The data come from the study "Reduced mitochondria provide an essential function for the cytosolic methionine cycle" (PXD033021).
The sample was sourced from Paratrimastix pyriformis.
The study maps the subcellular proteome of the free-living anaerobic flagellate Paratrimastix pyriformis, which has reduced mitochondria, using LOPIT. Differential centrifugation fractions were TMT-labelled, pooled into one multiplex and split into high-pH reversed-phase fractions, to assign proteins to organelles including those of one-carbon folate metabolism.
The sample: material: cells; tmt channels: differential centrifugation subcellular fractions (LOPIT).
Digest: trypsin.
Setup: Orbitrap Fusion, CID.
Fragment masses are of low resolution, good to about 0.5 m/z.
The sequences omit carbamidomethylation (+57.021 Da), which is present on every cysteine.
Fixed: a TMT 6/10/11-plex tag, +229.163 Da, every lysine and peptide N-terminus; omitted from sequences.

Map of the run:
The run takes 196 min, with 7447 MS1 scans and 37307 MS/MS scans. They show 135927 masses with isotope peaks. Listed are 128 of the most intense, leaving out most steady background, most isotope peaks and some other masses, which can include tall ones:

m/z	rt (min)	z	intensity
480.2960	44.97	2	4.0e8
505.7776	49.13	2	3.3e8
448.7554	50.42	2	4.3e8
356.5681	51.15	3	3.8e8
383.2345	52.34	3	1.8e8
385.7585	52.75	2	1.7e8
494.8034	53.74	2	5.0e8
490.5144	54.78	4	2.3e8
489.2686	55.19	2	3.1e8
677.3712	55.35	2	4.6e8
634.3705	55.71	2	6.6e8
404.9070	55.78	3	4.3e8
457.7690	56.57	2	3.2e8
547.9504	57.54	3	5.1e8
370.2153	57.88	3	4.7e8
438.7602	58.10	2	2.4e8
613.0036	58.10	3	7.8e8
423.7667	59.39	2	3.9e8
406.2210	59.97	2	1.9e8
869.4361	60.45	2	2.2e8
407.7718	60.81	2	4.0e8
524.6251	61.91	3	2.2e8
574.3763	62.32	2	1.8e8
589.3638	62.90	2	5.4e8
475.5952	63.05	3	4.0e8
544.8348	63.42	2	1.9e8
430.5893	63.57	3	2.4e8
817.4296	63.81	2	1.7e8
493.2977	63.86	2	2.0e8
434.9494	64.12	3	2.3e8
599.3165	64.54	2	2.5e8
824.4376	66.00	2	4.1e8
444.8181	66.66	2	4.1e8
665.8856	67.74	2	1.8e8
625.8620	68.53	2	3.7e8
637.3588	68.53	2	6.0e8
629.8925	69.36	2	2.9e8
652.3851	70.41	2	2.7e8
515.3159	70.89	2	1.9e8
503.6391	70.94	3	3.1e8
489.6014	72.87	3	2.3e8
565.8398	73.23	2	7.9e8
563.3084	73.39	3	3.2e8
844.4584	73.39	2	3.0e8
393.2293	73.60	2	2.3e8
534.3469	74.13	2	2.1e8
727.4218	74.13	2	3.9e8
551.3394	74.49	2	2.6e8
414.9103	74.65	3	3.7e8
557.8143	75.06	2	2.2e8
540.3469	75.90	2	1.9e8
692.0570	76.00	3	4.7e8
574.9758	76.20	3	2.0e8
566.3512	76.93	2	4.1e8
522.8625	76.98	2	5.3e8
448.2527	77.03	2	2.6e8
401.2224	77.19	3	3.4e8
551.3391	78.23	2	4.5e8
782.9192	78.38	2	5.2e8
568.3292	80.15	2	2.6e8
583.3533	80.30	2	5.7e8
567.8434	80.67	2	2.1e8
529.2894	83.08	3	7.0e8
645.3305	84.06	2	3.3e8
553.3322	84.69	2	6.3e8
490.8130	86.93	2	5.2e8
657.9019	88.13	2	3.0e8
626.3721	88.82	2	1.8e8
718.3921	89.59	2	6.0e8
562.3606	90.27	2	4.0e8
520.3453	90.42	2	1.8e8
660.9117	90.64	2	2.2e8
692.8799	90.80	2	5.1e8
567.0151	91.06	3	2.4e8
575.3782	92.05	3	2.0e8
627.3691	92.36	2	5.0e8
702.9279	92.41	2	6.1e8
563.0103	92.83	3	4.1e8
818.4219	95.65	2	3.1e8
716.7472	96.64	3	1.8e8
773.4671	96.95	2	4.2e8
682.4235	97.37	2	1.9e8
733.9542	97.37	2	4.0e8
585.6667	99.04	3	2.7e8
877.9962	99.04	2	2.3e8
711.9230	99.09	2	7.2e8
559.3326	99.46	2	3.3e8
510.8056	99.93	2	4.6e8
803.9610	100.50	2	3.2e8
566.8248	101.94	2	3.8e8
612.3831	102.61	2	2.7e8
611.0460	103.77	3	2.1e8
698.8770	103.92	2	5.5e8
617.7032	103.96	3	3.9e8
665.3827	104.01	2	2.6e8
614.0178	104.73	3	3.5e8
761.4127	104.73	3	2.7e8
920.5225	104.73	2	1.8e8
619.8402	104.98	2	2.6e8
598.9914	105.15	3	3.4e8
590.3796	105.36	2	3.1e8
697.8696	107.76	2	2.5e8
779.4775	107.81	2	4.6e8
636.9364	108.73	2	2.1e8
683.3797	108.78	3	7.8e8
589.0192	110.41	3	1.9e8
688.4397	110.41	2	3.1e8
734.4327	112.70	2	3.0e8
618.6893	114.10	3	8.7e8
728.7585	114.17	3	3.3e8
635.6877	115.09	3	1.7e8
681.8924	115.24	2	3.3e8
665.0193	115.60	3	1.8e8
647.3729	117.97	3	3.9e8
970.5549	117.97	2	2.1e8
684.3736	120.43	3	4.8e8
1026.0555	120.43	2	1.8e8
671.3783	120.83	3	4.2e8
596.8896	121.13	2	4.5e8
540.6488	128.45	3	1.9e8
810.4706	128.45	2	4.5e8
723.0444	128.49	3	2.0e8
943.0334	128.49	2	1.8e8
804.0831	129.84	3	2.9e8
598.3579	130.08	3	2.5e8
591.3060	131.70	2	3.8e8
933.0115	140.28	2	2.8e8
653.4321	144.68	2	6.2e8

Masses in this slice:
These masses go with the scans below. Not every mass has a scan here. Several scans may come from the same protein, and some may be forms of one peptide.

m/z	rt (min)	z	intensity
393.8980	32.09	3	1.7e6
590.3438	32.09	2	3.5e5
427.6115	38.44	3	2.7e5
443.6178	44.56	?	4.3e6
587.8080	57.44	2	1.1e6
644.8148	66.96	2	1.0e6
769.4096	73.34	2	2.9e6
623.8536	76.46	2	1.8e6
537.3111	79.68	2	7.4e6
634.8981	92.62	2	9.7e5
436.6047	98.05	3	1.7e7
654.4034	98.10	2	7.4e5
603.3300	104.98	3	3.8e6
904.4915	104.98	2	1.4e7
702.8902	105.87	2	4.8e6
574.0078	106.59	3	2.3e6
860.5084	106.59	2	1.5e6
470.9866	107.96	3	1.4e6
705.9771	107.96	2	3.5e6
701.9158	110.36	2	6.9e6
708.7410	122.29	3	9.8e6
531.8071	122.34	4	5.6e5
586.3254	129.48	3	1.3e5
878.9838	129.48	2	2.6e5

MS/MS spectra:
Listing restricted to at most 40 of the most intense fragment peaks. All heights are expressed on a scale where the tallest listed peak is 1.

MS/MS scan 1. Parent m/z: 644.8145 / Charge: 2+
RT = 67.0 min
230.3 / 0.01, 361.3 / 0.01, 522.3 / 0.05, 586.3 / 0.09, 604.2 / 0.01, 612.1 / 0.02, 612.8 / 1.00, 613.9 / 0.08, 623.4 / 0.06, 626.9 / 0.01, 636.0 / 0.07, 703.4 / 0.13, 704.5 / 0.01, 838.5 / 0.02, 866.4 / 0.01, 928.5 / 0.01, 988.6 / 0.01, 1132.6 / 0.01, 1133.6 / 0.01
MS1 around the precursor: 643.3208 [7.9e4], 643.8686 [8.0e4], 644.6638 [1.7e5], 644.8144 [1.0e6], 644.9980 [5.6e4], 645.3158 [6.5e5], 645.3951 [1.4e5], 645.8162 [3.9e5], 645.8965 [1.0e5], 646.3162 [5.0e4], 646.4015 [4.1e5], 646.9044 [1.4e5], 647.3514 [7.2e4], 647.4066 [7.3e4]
Peak labels:
y4 586.3
b1 +M 361.3
b4 +LND 703.4
b5 +Y 866.4
p-H2O(2+) 636.0
b4 isotope 704.5
Top candidate: MLNDYM[+15.9949]TR
Confidence: probable, 90%

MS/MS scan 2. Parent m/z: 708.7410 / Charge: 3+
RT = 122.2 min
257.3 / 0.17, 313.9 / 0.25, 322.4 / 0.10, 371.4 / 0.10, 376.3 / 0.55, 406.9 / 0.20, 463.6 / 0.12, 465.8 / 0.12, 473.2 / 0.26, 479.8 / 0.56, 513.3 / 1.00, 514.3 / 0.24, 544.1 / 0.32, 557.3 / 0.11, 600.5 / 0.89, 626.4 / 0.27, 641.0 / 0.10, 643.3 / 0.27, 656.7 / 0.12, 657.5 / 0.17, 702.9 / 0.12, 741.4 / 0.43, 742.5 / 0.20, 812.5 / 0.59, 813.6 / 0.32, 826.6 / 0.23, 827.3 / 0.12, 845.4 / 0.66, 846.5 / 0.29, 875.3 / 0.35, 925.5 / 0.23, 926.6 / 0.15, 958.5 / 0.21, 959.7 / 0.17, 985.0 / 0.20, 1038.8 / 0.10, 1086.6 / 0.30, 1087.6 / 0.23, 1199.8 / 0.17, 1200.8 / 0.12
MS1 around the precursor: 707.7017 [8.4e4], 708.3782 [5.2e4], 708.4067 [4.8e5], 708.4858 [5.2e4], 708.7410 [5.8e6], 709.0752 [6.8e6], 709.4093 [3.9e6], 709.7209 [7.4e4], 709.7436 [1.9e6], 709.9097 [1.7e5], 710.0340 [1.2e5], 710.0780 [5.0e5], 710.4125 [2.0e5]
Peak labels:
y1 +K 376.3
y2 +H 513.3
y2(2+) 257.3
y3 +L 626.4
y3(2+) 313.9
y4 +D 741.4
y4(2+) 371.4
y5 +A 812.5
y5(2+) 406.9
y6 +I 925.5
y6(2+) 463.6
y7 +L 1038.8
y10(3+) +DIQ 465.8
y13(2+) +GIS 826.6
b3 +AGD 473.2
b5 +GI 643.3
b5(2+) 322.4
b7 +SD 845.4
b8 +I 958.5
b8(2+) 479.8
b9 +Q 1086.6
b9(2+) 544.1
b10(2+) +L 600.5
b11(2+) +I 656.7
b15(2+) 875.3
b7-H2O 827.3
p-H2O(3+) 702.9
y2 isotope 514.3
y4 isotope 742.5
y5 isotope 813.6
b7 isotope 846.5
y6 isotope 926.6
b9 isotope 1087.6
Top candidate: AGDGISDIQLIADLHK
Confidence: confident, 99%

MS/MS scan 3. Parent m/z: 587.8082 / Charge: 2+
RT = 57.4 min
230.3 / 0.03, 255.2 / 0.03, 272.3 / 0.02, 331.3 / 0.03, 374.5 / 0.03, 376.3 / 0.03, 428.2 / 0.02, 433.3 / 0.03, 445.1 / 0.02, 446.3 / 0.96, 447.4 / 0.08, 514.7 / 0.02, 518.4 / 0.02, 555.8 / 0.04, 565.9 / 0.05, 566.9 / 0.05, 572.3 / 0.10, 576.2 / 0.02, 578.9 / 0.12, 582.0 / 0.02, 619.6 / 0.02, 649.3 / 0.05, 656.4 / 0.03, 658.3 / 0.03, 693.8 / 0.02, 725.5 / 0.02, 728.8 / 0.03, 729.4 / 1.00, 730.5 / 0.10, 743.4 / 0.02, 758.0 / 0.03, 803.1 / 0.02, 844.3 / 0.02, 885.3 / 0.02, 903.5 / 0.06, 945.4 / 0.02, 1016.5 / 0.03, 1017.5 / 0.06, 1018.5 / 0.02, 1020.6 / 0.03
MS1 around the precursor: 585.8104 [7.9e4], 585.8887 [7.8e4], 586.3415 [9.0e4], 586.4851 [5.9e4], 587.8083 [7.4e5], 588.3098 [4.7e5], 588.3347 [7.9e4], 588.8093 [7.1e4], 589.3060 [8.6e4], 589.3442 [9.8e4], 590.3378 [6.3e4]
Peak labels:
y2 +PR 272.3
y6 729.4
y7 +D 844.3
b1 +T 331.3
b2 +D 446.3
b4 +PL 656.4
b5 +S 743.4
b6 +C 903.5
y2-NH3 255.2
b2-H2O 428.2
b5-H2O 725.5
p-H2O(2+) 578.9
b2 isotope 447.4
y6 isotope 730.5
Top candidate: TDPLSCPR
Confidence: confident, 99%

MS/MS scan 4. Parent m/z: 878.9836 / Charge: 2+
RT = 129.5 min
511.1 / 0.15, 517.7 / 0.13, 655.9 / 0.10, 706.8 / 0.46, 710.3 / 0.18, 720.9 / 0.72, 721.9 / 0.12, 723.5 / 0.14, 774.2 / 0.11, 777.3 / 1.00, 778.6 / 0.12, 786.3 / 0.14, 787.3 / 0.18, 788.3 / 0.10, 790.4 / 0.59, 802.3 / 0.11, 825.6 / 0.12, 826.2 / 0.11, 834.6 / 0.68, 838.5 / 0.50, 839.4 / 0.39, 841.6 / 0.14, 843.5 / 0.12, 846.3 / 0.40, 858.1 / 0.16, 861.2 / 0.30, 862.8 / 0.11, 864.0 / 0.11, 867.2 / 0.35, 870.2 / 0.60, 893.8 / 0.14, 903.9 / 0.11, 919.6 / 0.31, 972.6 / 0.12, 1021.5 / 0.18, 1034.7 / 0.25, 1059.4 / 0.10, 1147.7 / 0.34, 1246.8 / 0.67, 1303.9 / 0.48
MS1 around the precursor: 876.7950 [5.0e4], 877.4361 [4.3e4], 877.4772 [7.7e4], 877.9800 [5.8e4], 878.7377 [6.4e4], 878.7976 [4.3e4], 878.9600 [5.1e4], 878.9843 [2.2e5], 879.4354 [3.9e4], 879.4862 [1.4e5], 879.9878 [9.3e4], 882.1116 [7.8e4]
Peak labels:
y7 723.5
y9 +PV 919.6
b4 710.3
b5 +Q 838.5
b7 +PV 1034.7
b8 +L 1147.7
b9 +V 1246.8
b10 +G 1303.9
b13(2+) +HIN 834.6
p-H2O(2+) 870.2
Top candidate: EGFFQPVLVGHINA
Confidence: confident, 99%

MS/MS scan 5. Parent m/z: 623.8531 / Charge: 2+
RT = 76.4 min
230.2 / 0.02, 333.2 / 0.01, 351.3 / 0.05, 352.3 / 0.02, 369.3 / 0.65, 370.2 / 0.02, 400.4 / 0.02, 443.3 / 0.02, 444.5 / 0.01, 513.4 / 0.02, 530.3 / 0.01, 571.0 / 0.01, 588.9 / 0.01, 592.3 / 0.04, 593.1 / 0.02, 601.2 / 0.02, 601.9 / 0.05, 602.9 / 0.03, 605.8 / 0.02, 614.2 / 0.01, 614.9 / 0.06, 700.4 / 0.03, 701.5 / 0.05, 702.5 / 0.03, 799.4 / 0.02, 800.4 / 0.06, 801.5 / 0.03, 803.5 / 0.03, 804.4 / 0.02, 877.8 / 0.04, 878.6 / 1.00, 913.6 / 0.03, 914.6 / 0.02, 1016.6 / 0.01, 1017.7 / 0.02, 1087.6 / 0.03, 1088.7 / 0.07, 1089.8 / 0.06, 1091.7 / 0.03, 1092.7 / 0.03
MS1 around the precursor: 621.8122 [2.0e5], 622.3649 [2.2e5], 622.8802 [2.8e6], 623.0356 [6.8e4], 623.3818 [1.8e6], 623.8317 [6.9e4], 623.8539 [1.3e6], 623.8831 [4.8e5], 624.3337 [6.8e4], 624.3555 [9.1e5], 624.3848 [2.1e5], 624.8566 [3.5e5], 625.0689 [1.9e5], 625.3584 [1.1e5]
Peak labels:
y3 +PPR 369.3
b6 878.6
y3-H2O 351.3
p-H2O(2+) 614.9
y3 isotope 370.2
Top candidate: AVISYDPPR
Confidence: possible, 55%
Competing matches: anything else (possible, 45%)

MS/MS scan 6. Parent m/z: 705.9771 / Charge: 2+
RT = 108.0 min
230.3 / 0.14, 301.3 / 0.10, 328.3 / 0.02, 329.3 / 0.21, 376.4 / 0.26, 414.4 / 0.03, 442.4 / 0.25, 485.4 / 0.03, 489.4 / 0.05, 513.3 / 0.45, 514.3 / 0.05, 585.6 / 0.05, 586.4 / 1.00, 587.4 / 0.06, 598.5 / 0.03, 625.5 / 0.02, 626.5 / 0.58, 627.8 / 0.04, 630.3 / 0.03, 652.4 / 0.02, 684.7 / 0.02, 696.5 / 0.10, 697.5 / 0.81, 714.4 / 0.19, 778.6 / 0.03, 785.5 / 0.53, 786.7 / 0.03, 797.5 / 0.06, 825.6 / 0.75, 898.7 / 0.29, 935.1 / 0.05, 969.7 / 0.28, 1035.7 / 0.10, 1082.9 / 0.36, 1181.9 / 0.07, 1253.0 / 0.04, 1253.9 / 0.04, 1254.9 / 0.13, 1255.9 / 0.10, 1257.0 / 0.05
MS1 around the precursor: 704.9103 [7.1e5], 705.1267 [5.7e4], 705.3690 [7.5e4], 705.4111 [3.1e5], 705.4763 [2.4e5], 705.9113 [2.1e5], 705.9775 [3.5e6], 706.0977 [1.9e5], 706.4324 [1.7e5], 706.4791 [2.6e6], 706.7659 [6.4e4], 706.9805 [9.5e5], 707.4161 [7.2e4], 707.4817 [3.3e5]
Peak labels:
y1 +K 376.4
y2 +I 489.4
y3 +P 586.4
y4 +Q 714.4
y5 +A 785.5
y6 +I 898.7
y7 +A 969.7
y8 +L 1082.9
b1 +V 329.3
b2 +L 442.4
b3 +A 513.3
b4 +I 626.5
b6 +AQ 825.6
b8 +PI 1035.7
a1 301.3
a2 414.4
a4 598.5
a6 797.5
b3 isotope 514.3
y3 isotope 587.4
y5 isotope 786.7
Top candidate: VLAIAQPIK
Confidence: confident, 99%

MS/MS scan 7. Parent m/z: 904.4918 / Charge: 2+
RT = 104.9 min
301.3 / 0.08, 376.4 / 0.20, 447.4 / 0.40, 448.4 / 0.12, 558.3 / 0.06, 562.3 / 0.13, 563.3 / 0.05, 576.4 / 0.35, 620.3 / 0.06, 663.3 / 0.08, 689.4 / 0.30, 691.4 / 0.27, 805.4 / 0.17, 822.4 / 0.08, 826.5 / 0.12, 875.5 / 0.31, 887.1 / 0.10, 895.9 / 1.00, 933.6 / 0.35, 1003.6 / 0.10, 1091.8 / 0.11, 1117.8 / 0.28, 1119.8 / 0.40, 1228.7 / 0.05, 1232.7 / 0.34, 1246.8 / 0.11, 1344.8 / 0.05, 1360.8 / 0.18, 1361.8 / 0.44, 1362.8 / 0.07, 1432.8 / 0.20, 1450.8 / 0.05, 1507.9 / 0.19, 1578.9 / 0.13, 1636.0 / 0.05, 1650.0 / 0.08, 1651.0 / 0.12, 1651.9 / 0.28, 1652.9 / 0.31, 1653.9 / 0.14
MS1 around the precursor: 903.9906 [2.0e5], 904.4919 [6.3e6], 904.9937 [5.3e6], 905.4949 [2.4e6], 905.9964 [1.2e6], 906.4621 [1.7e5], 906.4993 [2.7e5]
Peak labels:
y1 +K 376.4
y2 +A 447.4
y3 +E 576.4
y4 +I 689.4
y5 +W 875.5
y6 +Q 1003.6
y7 +N 1117.8
y8 +E 1246.8
y9 +N 1360.8
y10 +F 1507.9
b1 +A 301.3
b3 +FN 562.3
b4 +E 691.4
b5 +N 805.4
b6 +Q 933.6
b7 +W 1119.8
b8 +I 1232.7
b9 +E 1361.8
b10 +A 1432.8
y3-H2O 558.3
y8-H2O 1228.7
b9-NH3 1344.8
a4 663.3
p-H2O(2+) 895.9
b3 isotope 563.3
b9 isotope 1362.8
Top candidate: AFNENQWIEAK
Confidence: confident, 99%

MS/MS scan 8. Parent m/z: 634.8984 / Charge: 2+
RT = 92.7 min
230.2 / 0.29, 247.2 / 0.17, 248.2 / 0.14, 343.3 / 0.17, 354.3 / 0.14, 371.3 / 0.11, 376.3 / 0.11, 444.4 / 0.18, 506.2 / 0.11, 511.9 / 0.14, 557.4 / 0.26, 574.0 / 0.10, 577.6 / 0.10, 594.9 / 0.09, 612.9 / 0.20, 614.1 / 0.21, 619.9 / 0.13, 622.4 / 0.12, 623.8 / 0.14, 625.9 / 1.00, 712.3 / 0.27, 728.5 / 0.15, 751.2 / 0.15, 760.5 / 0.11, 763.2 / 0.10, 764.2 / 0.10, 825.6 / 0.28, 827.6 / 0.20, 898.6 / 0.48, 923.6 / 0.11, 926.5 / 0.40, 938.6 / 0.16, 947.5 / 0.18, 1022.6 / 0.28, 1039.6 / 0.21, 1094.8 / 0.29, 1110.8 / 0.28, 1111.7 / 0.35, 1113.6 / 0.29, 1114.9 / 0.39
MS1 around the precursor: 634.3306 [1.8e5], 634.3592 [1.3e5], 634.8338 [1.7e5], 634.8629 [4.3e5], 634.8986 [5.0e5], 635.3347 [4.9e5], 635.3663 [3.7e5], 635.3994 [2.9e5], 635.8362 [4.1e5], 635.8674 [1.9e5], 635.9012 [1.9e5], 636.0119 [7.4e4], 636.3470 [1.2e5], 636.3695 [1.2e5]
Peak labels:
y3 +PVR 371.3
y7 712.3
y8 +L 825.6
y9 +L 938.6
b2 +TL 444.4
b3 +L 557.4
b5 +GN 728.5
b6 +V 827.6
b7 +A 898.6
b9 +PV 1094.8
y3-NH3 354.3
p-H2O(2+) 625.9
Top candidate: TLLGNVAPVR
Confidence: confident, 99%

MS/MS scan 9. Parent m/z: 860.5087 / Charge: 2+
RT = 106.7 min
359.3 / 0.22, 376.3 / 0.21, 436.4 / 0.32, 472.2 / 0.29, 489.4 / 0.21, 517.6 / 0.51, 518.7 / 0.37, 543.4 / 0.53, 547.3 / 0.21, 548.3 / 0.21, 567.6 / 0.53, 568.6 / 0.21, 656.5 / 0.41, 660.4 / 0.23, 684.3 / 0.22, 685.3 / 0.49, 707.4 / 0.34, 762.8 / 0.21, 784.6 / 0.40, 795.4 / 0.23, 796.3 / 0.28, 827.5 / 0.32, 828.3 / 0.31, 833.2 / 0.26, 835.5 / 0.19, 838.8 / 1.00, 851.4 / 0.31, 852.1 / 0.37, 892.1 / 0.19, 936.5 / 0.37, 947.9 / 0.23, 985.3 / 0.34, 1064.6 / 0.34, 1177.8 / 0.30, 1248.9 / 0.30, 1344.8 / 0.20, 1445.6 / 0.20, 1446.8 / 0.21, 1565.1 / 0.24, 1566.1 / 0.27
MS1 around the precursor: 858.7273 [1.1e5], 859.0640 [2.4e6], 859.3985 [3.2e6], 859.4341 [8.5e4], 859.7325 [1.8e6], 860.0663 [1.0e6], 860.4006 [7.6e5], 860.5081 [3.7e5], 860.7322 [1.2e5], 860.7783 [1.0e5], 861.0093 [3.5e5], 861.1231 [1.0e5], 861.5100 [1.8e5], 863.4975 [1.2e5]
Peak labels:
y1 +K 376.3
y2 +L 489.4
y4 +SM 707.4
y5 +Q 835.5
y6 +T 936.5
y7 +Q 1064.6
y8 +L 1177.8
y9 +A 1248.9
b1 +E 359.3
b2 +L 472.2
b3 +A 543.4
b4 +L 656.5
b5 +Q 784.6
b10 1344.8
p-H2O(2+) 851.4
Top candidate: ELALQTQSMLK
Confidence: confident, 99%

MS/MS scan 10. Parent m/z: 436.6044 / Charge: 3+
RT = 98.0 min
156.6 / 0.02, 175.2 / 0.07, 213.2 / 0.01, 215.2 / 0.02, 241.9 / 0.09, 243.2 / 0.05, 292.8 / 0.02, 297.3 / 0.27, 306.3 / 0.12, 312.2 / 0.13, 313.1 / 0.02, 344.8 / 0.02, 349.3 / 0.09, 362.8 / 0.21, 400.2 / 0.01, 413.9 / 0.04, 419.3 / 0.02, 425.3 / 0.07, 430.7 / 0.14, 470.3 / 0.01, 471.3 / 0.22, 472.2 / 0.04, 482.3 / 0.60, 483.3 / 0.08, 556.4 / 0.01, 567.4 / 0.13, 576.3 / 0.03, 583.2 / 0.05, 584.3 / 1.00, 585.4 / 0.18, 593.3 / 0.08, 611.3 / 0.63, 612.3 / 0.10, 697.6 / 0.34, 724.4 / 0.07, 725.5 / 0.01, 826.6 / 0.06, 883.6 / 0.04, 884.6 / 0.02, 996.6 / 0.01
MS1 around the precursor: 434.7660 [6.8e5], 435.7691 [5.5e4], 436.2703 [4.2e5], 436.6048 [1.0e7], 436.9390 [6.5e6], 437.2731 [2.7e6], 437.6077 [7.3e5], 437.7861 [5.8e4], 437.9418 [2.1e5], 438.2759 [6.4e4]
Peak labels:
y1 +R 175.2
y2 +H 312.2
y3 +I 425.3
y4 +G 482.3
y4(2+) 241.9
y5 +E 611.3
y5(2+) 306.3
y6 +I 724.4
y6(2+) 362.8
y7(2+) +L 419.3
b3 +LGA 471.3
b4 +L 584.3
b5 +I 697.6
b5(2+) 349.3
b6 +E 826.6
b6(2+) 413.9
b7 +G 883.6
b8 +I 996.6
b9(2+) +H 567.4
y5-H2O 593.3
y5-H2O(2+) 297.3
p-H2O(3+) 430.7
b3 isotope 472.2
b4 isotope 585.4
y5 isotope 612.3
y6 isotope 725.5
b7 isotope 884.6
Top candidate: LGALIEGIHR
Confidence: confident, 99%

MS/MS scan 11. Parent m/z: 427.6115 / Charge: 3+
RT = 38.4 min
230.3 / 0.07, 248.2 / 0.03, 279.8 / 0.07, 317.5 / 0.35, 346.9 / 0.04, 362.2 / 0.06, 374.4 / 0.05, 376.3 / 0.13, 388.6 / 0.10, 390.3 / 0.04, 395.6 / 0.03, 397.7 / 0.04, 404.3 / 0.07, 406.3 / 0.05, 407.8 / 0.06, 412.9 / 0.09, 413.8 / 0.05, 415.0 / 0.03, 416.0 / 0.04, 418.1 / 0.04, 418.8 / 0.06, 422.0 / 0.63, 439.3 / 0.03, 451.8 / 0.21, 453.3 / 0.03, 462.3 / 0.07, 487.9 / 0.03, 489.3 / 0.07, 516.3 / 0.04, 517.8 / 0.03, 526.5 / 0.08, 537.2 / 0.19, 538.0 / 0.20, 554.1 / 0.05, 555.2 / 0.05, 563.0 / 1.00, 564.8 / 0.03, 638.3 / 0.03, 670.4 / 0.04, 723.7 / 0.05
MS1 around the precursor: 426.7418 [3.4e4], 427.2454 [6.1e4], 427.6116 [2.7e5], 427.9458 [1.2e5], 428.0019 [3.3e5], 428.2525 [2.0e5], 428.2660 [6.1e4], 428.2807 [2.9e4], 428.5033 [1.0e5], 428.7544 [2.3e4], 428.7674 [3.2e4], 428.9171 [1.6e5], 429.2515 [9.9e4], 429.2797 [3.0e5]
Peak labels: none made
Top candidate: no confident match

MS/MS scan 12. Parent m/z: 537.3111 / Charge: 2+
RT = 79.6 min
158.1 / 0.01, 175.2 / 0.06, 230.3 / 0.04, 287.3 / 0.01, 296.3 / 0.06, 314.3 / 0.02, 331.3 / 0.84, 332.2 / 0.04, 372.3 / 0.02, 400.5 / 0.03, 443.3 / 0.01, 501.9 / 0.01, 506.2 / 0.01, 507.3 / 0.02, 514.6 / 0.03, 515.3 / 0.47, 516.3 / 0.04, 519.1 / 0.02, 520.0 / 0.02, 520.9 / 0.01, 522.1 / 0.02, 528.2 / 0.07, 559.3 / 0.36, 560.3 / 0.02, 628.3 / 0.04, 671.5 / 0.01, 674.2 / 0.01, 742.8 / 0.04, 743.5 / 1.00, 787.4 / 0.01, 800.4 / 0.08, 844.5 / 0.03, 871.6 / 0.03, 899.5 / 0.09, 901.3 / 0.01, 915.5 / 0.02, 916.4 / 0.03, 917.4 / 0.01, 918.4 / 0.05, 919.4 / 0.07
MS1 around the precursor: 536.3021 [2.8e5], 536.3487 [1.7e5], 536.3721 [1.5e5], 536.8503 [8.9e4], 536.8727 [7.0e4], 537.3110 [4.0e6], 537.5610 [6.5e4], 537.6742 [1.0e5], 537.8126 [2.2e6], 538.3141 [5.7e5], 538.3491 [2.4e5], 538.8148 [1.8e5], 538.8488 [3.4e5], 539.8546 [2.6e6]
Peak labels:
y1 +R 175.2
y3 +GV 331.3
y5 +ID 559.3
b2 +GL 400.5
b3 +D 515.3
b4 +I 628.3
b5 +D 743.5
b6 +G 800.4
b7 +V 899.5
y3-NH3 314.3
a2 372.3
a7 871.6
b3 isotope 516.3
y5 isotope 560.3
Top candidate: GLDIDGVR
Confidence: confident, 99%

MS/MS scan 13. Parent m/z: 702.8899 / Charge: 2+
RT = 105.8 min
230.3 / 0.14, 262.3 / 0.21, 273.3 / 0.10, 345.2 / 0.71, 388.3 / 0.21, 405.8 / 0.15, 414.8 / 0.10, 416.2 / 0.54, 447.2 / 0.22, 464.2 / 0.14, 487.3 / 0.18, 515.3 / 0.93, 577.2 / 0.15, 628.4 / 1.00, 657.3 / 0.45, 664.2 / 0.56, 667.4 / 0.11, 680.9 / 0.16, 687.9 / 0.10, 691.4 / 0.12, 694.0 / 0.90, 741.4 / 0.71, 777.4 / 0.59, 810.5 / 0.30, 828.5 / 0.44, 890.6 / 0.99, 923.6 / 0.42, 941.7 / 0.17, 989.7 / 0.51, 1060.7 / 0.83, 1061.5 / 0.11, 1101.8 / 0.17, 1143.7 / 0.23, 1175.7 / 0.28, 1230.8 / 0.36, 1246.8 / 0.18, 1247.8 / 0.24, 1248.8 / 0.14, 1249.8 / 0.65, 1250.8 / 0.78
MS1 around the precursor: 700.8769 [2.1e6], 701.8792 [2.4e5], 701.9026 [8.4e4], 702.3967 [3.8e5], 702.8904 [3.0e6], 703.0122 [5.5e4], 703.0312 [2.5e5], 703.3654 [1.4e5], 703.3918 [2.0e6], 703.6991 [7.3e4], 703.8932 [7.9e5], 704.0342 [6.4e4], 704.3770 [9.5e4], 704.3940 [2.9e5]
Peak labels:
y3 +CER 464.2
y4 +L 577.2
y5 +S 664.2
y6 +L 777.4
y7 +L 890.6
y8 +V 989.7
y9 +A 1060.7
b1 +D 345.2
b2 +A 416.2
b3 +V 515.3
b4 +L 628.4
b5 +L 741.4
b6 +S 828.5
b7 +L 941.7
b8 +C 1101.8
b9 +E 1230.8
y3-NH3 447.2
b6-H2O 810.5
b7-H2O 923.6
a2 388.3
a3 487.3
p-H2O(2+) 694.0
y9 isotope 1061.5
Top candidate: DAVLLSLCER
Confidence: confident, 99%

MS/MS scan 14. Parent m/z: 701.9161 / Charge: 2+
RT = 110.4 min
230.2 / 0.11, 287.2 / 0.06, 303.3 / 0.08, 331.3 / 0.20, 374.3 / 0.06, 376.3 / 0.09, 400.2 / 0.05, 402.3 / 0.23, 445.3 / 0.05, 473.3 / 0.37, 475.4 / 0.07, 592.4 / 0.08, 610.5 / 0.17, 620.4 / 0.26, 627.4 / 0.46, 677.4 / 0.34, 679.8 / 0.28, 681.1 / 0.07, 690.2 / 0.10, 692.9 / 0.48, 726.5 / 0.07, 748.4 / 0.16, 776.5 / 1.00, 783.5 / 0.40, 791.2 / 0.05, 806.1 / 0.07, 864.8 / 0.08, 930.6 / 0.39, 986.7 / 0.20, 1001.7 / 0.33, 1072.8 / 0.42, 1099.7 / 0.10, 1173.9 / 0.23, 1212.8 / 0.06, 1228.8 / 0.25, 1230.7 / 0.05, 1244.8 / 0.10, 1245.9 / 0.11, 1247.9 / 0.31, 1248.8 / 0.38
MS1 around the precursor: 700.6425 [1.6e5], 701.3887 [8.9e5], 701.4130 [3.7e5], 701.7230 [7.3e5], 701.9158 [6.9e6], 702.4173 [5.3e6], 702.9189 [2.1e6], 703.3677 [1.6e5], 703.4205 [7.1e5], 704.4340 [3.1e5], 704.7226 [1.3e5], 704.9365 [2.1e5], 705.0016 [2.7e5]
Peak labels:
y5 627.4
y6 +V 726.5
y7 +G 783.5
y8 +F 930.6
y9 +A 1001.7
y10 +A 1072.8
b1 +T 331.3
b2 +A 402.3
b3 +A 473.3
b4 +F 620.4
b5 +G 677.4
b6 +V 776.5
b8 +PI 986.7
b9 +I 1099.7
b10 +E 1228.8
y2-NH3 287.2
y3-NH3 400.2
y5-NH3 610.5
a1 303.3
a2 374.3
a3 445.3
a4 592.4
a6 748.4
p-H2O(2+) 692.9
Top candidate: TAAFGVPIIER
Confidence: confident, 99%

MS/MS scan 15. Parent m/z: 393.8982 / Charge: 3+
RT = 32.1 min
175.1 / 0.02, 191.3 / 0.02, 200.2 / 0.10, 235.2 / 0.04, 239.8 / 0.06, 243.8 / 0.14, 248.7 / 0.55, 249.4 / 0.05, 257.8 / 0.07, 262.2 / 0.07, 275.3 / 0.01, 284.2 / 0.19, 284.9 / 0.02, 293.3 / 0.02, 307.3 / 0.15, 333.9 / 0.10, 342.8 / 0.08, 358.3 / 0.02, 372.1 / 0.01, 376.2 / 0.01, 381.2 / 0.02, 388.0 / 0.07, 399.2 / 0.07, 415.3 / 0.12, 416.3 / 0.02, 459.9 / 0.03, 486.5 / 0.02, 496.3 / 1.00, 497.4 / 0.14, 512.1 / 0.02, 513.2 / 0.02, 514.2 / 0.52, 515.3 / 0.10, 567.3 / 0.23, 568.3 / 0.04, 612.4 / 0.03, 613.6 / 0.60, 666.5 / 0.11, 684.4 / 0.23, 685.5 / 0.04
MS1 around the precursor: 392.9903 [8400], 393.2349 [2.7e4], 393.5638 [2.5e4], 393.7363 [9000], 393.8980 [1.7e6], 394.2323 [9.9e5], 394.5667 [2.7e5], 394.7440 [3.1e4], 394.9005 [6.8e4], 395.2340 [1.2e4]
Peak labels:
y1 +R 175.1
y2 +S 262.2
y3 +H 399.2
y3(2+) 200.2
y4 +P 496.3
y4(2+) 248.7
y5 +A 567.3
y5(2+) 284.2
b1 +Q 358.3
b2 +G 415.3
b3 +V 514.2
b4 +V 613.6
b4(2+) 307.3
b5 +A 684.4
b5(2+) 342.8
b7(2+) +PH 459.9
y4-H2O(2+) 239.8
y6(2+) or b5-H2O(2+) 333.9
y6 or b5-H2O 666.5
b2 isotope 416.3
y4 isotope 497.4
b3 isotope 515.3
y5 isotope 568.3
b5 isotope 685.5
Top candidate: QGVVAPHSR
Confidence: confident, 99%

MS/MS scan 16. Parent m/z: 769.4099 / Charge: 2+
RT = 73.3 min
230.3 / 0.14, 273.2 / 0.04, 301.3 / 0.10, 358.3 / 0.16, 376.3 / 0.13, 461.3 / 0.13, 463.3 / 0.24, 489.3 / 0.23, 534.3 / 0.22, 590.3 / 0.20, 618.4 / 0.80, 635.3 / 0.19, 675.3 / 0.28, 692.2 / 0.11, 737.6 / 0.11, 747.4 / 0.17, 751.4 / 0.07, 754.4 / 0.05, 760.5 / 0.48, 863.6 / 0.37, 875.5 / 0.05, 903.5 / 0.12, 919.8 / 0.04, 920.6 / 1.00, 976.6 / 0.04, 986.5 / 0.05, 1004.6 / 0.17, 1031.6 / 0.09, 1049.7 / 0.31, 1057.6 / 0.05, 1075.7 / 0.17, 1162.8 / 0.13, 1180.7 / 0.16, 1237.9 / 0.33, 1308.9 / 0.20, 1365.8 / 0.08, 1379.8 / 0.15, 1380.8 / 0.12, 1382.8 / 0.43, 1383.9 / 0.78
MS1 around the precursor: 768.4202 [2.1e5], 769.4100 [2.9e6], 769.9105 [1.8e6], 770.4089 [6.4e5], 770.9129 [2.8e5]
Peak labels:
y1 +K 376.3
y2 +S 463.3
y3 +A 534.3
y4 +T 635.3
y6 +PM 863.6
y7 +G 920.6
y8 +E 1049.7
y9 +M 1180.7
y10 +G 1237.9
b1 +A 301.3
b2 +G 358.3
b3 +M 489.3
b4 +E 618.4
b5 +G 675.3
b7 +PM 903.5
b8 +T 1004.6
b9 +A 1075.7
y8-H2O 1031.6
b6-H2O 754.4
b8-H2O 986.5
b9-H2O 1057.6
a1 273.2
a3 461.3
a4 590.3
a7 875.5
a8 976.6
b10 or y9-H2O 1162.8
p-H2O(2+) 760.5
Top candidate: AGMEGPMTASK
Confidence: confident, 99%

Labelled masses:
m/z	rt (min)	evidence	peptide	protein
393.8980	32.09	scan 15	QGVVAPHSR	DEAD-box ATP-dependent RNA helicase 28 (A0ABQ8UTZ3)
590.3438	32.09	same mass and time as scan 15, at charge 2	QGVVAPHSR	DEAD-box ATP-dependent RNA helicase 28 (A0ABQ8UTZ3)
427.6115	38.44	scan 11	unlabelled	-
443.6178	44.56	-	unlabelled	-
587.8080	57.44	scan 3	TDPLSCPR	PSI domain-containing protein (A0ABQ8UE38)
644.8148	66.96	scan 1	MLNDYM[+15.9949]TR	NAD+ synthase (A0ABQ8UYM3)
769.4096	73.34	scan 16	AGMEGPMTASK	DEAD-box ATP-dependent RNA helicase 28 (A0ABQ8UTZ3)
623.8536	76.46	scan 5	AVISYDPPR (uncertain)	DEAD-box ATP-dependent RNA helicase 28 (A0ABQ8UTZ3), if the peptide is right
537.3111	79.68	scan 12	GLDIDGVR	DEAD-box ATP-dependent RNA helicase 28 (A0ABQ8UTZ3)
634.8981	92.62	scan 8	TLLGNVAPVR	PSI domain-containing protein (A0ABQ8UE38)
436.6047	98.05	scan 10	LGALIEGIHR	NAD+ synthase (A0ABQ8UYM3)
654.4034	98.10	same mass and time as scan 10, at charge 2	LGALIEGIHR	NAD+ synthase (A0ABQ8UYM3)
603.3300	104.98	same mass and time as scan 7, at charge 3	AFNENQWIEAK	NAD+ synthase (A0ABQ8UYM3)
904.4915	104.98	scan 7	AFNENQWIEAK	NAD+ synthase (A0ABQ8UYM3)
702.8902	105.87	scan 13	DAVLLSLCER	DEAD-box ATP-dependent RNA helicase 28 (A0ABQ8UTZ3)
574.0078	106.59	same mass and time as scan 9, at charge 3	ELALQTQSMLK	DEAD-box ATP-dependent RNA helicase 28 (A0ABQ8UTZ3)
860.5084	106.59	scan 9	ELALQTQSMLK	DEAD-box ATP-dependent RNA helicase 28 (A0ABQ8UTZ3)
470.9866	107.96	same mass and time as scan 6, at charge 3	VLAIAQPIK	NAD+ synthase (A0ABQ8UYM3)
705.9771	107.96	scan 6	VLAIAQPIK	NAD+ synthase (A0ABQ8UYM3)
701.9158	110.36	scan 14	TAAFGVPIIER	DEAD-box ATP-dependent RNA helicase 28 (A0ABQ8UTZ3)
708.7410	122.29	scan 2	AGDGISDIQLIADLHK	NAD+ synthase (A0ABQ8UYM3)
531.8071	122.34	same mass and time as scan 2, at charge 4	AGDGISDIQLIADLHK	NAD+ synthase (A0ABQ8UYM3)
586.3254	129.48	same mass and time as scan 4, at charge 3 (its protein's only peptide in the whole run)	EGFFQPVLVGHINA	Class I SAM-dependent methyltransferase (A0ABQ8UGN8) (rests on one peptide)
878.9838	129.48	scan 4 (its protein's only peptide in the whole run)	EGFFQPVLVGHINA	Class I SAM-dependent methyltransferase (A0ABQ8UGN8) (rests on one peptide)

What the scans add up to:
- Scans 1, 2, 6, 7 and 10: 5 peptides of NAD+ synthase (PAPYR_668, A0ABQ8UYM3). These scans cover residues 21-31, 34-41, 78-86, 181-196 and 270-279 of its 298 residues.
- Scans 3 and 8: 2 peptides of PSI domain-containing protein (PAPYR_6988, A0ABQ8UE38). These scans cover residues 231-240 and 809-816 of its 987 residues.
- Scans 9, 12, 13, 14, 15 and 16: 6 peptides of DEAD-box ATP-dependent RNA helicase 28 (PAPYR_582, A0ABQ8UTZ3). These scans cover residues 266-276, 297-307, 437-446, 498-506, 521-528 and 753-763 of its 813 residues. Scan 5 may belong here too.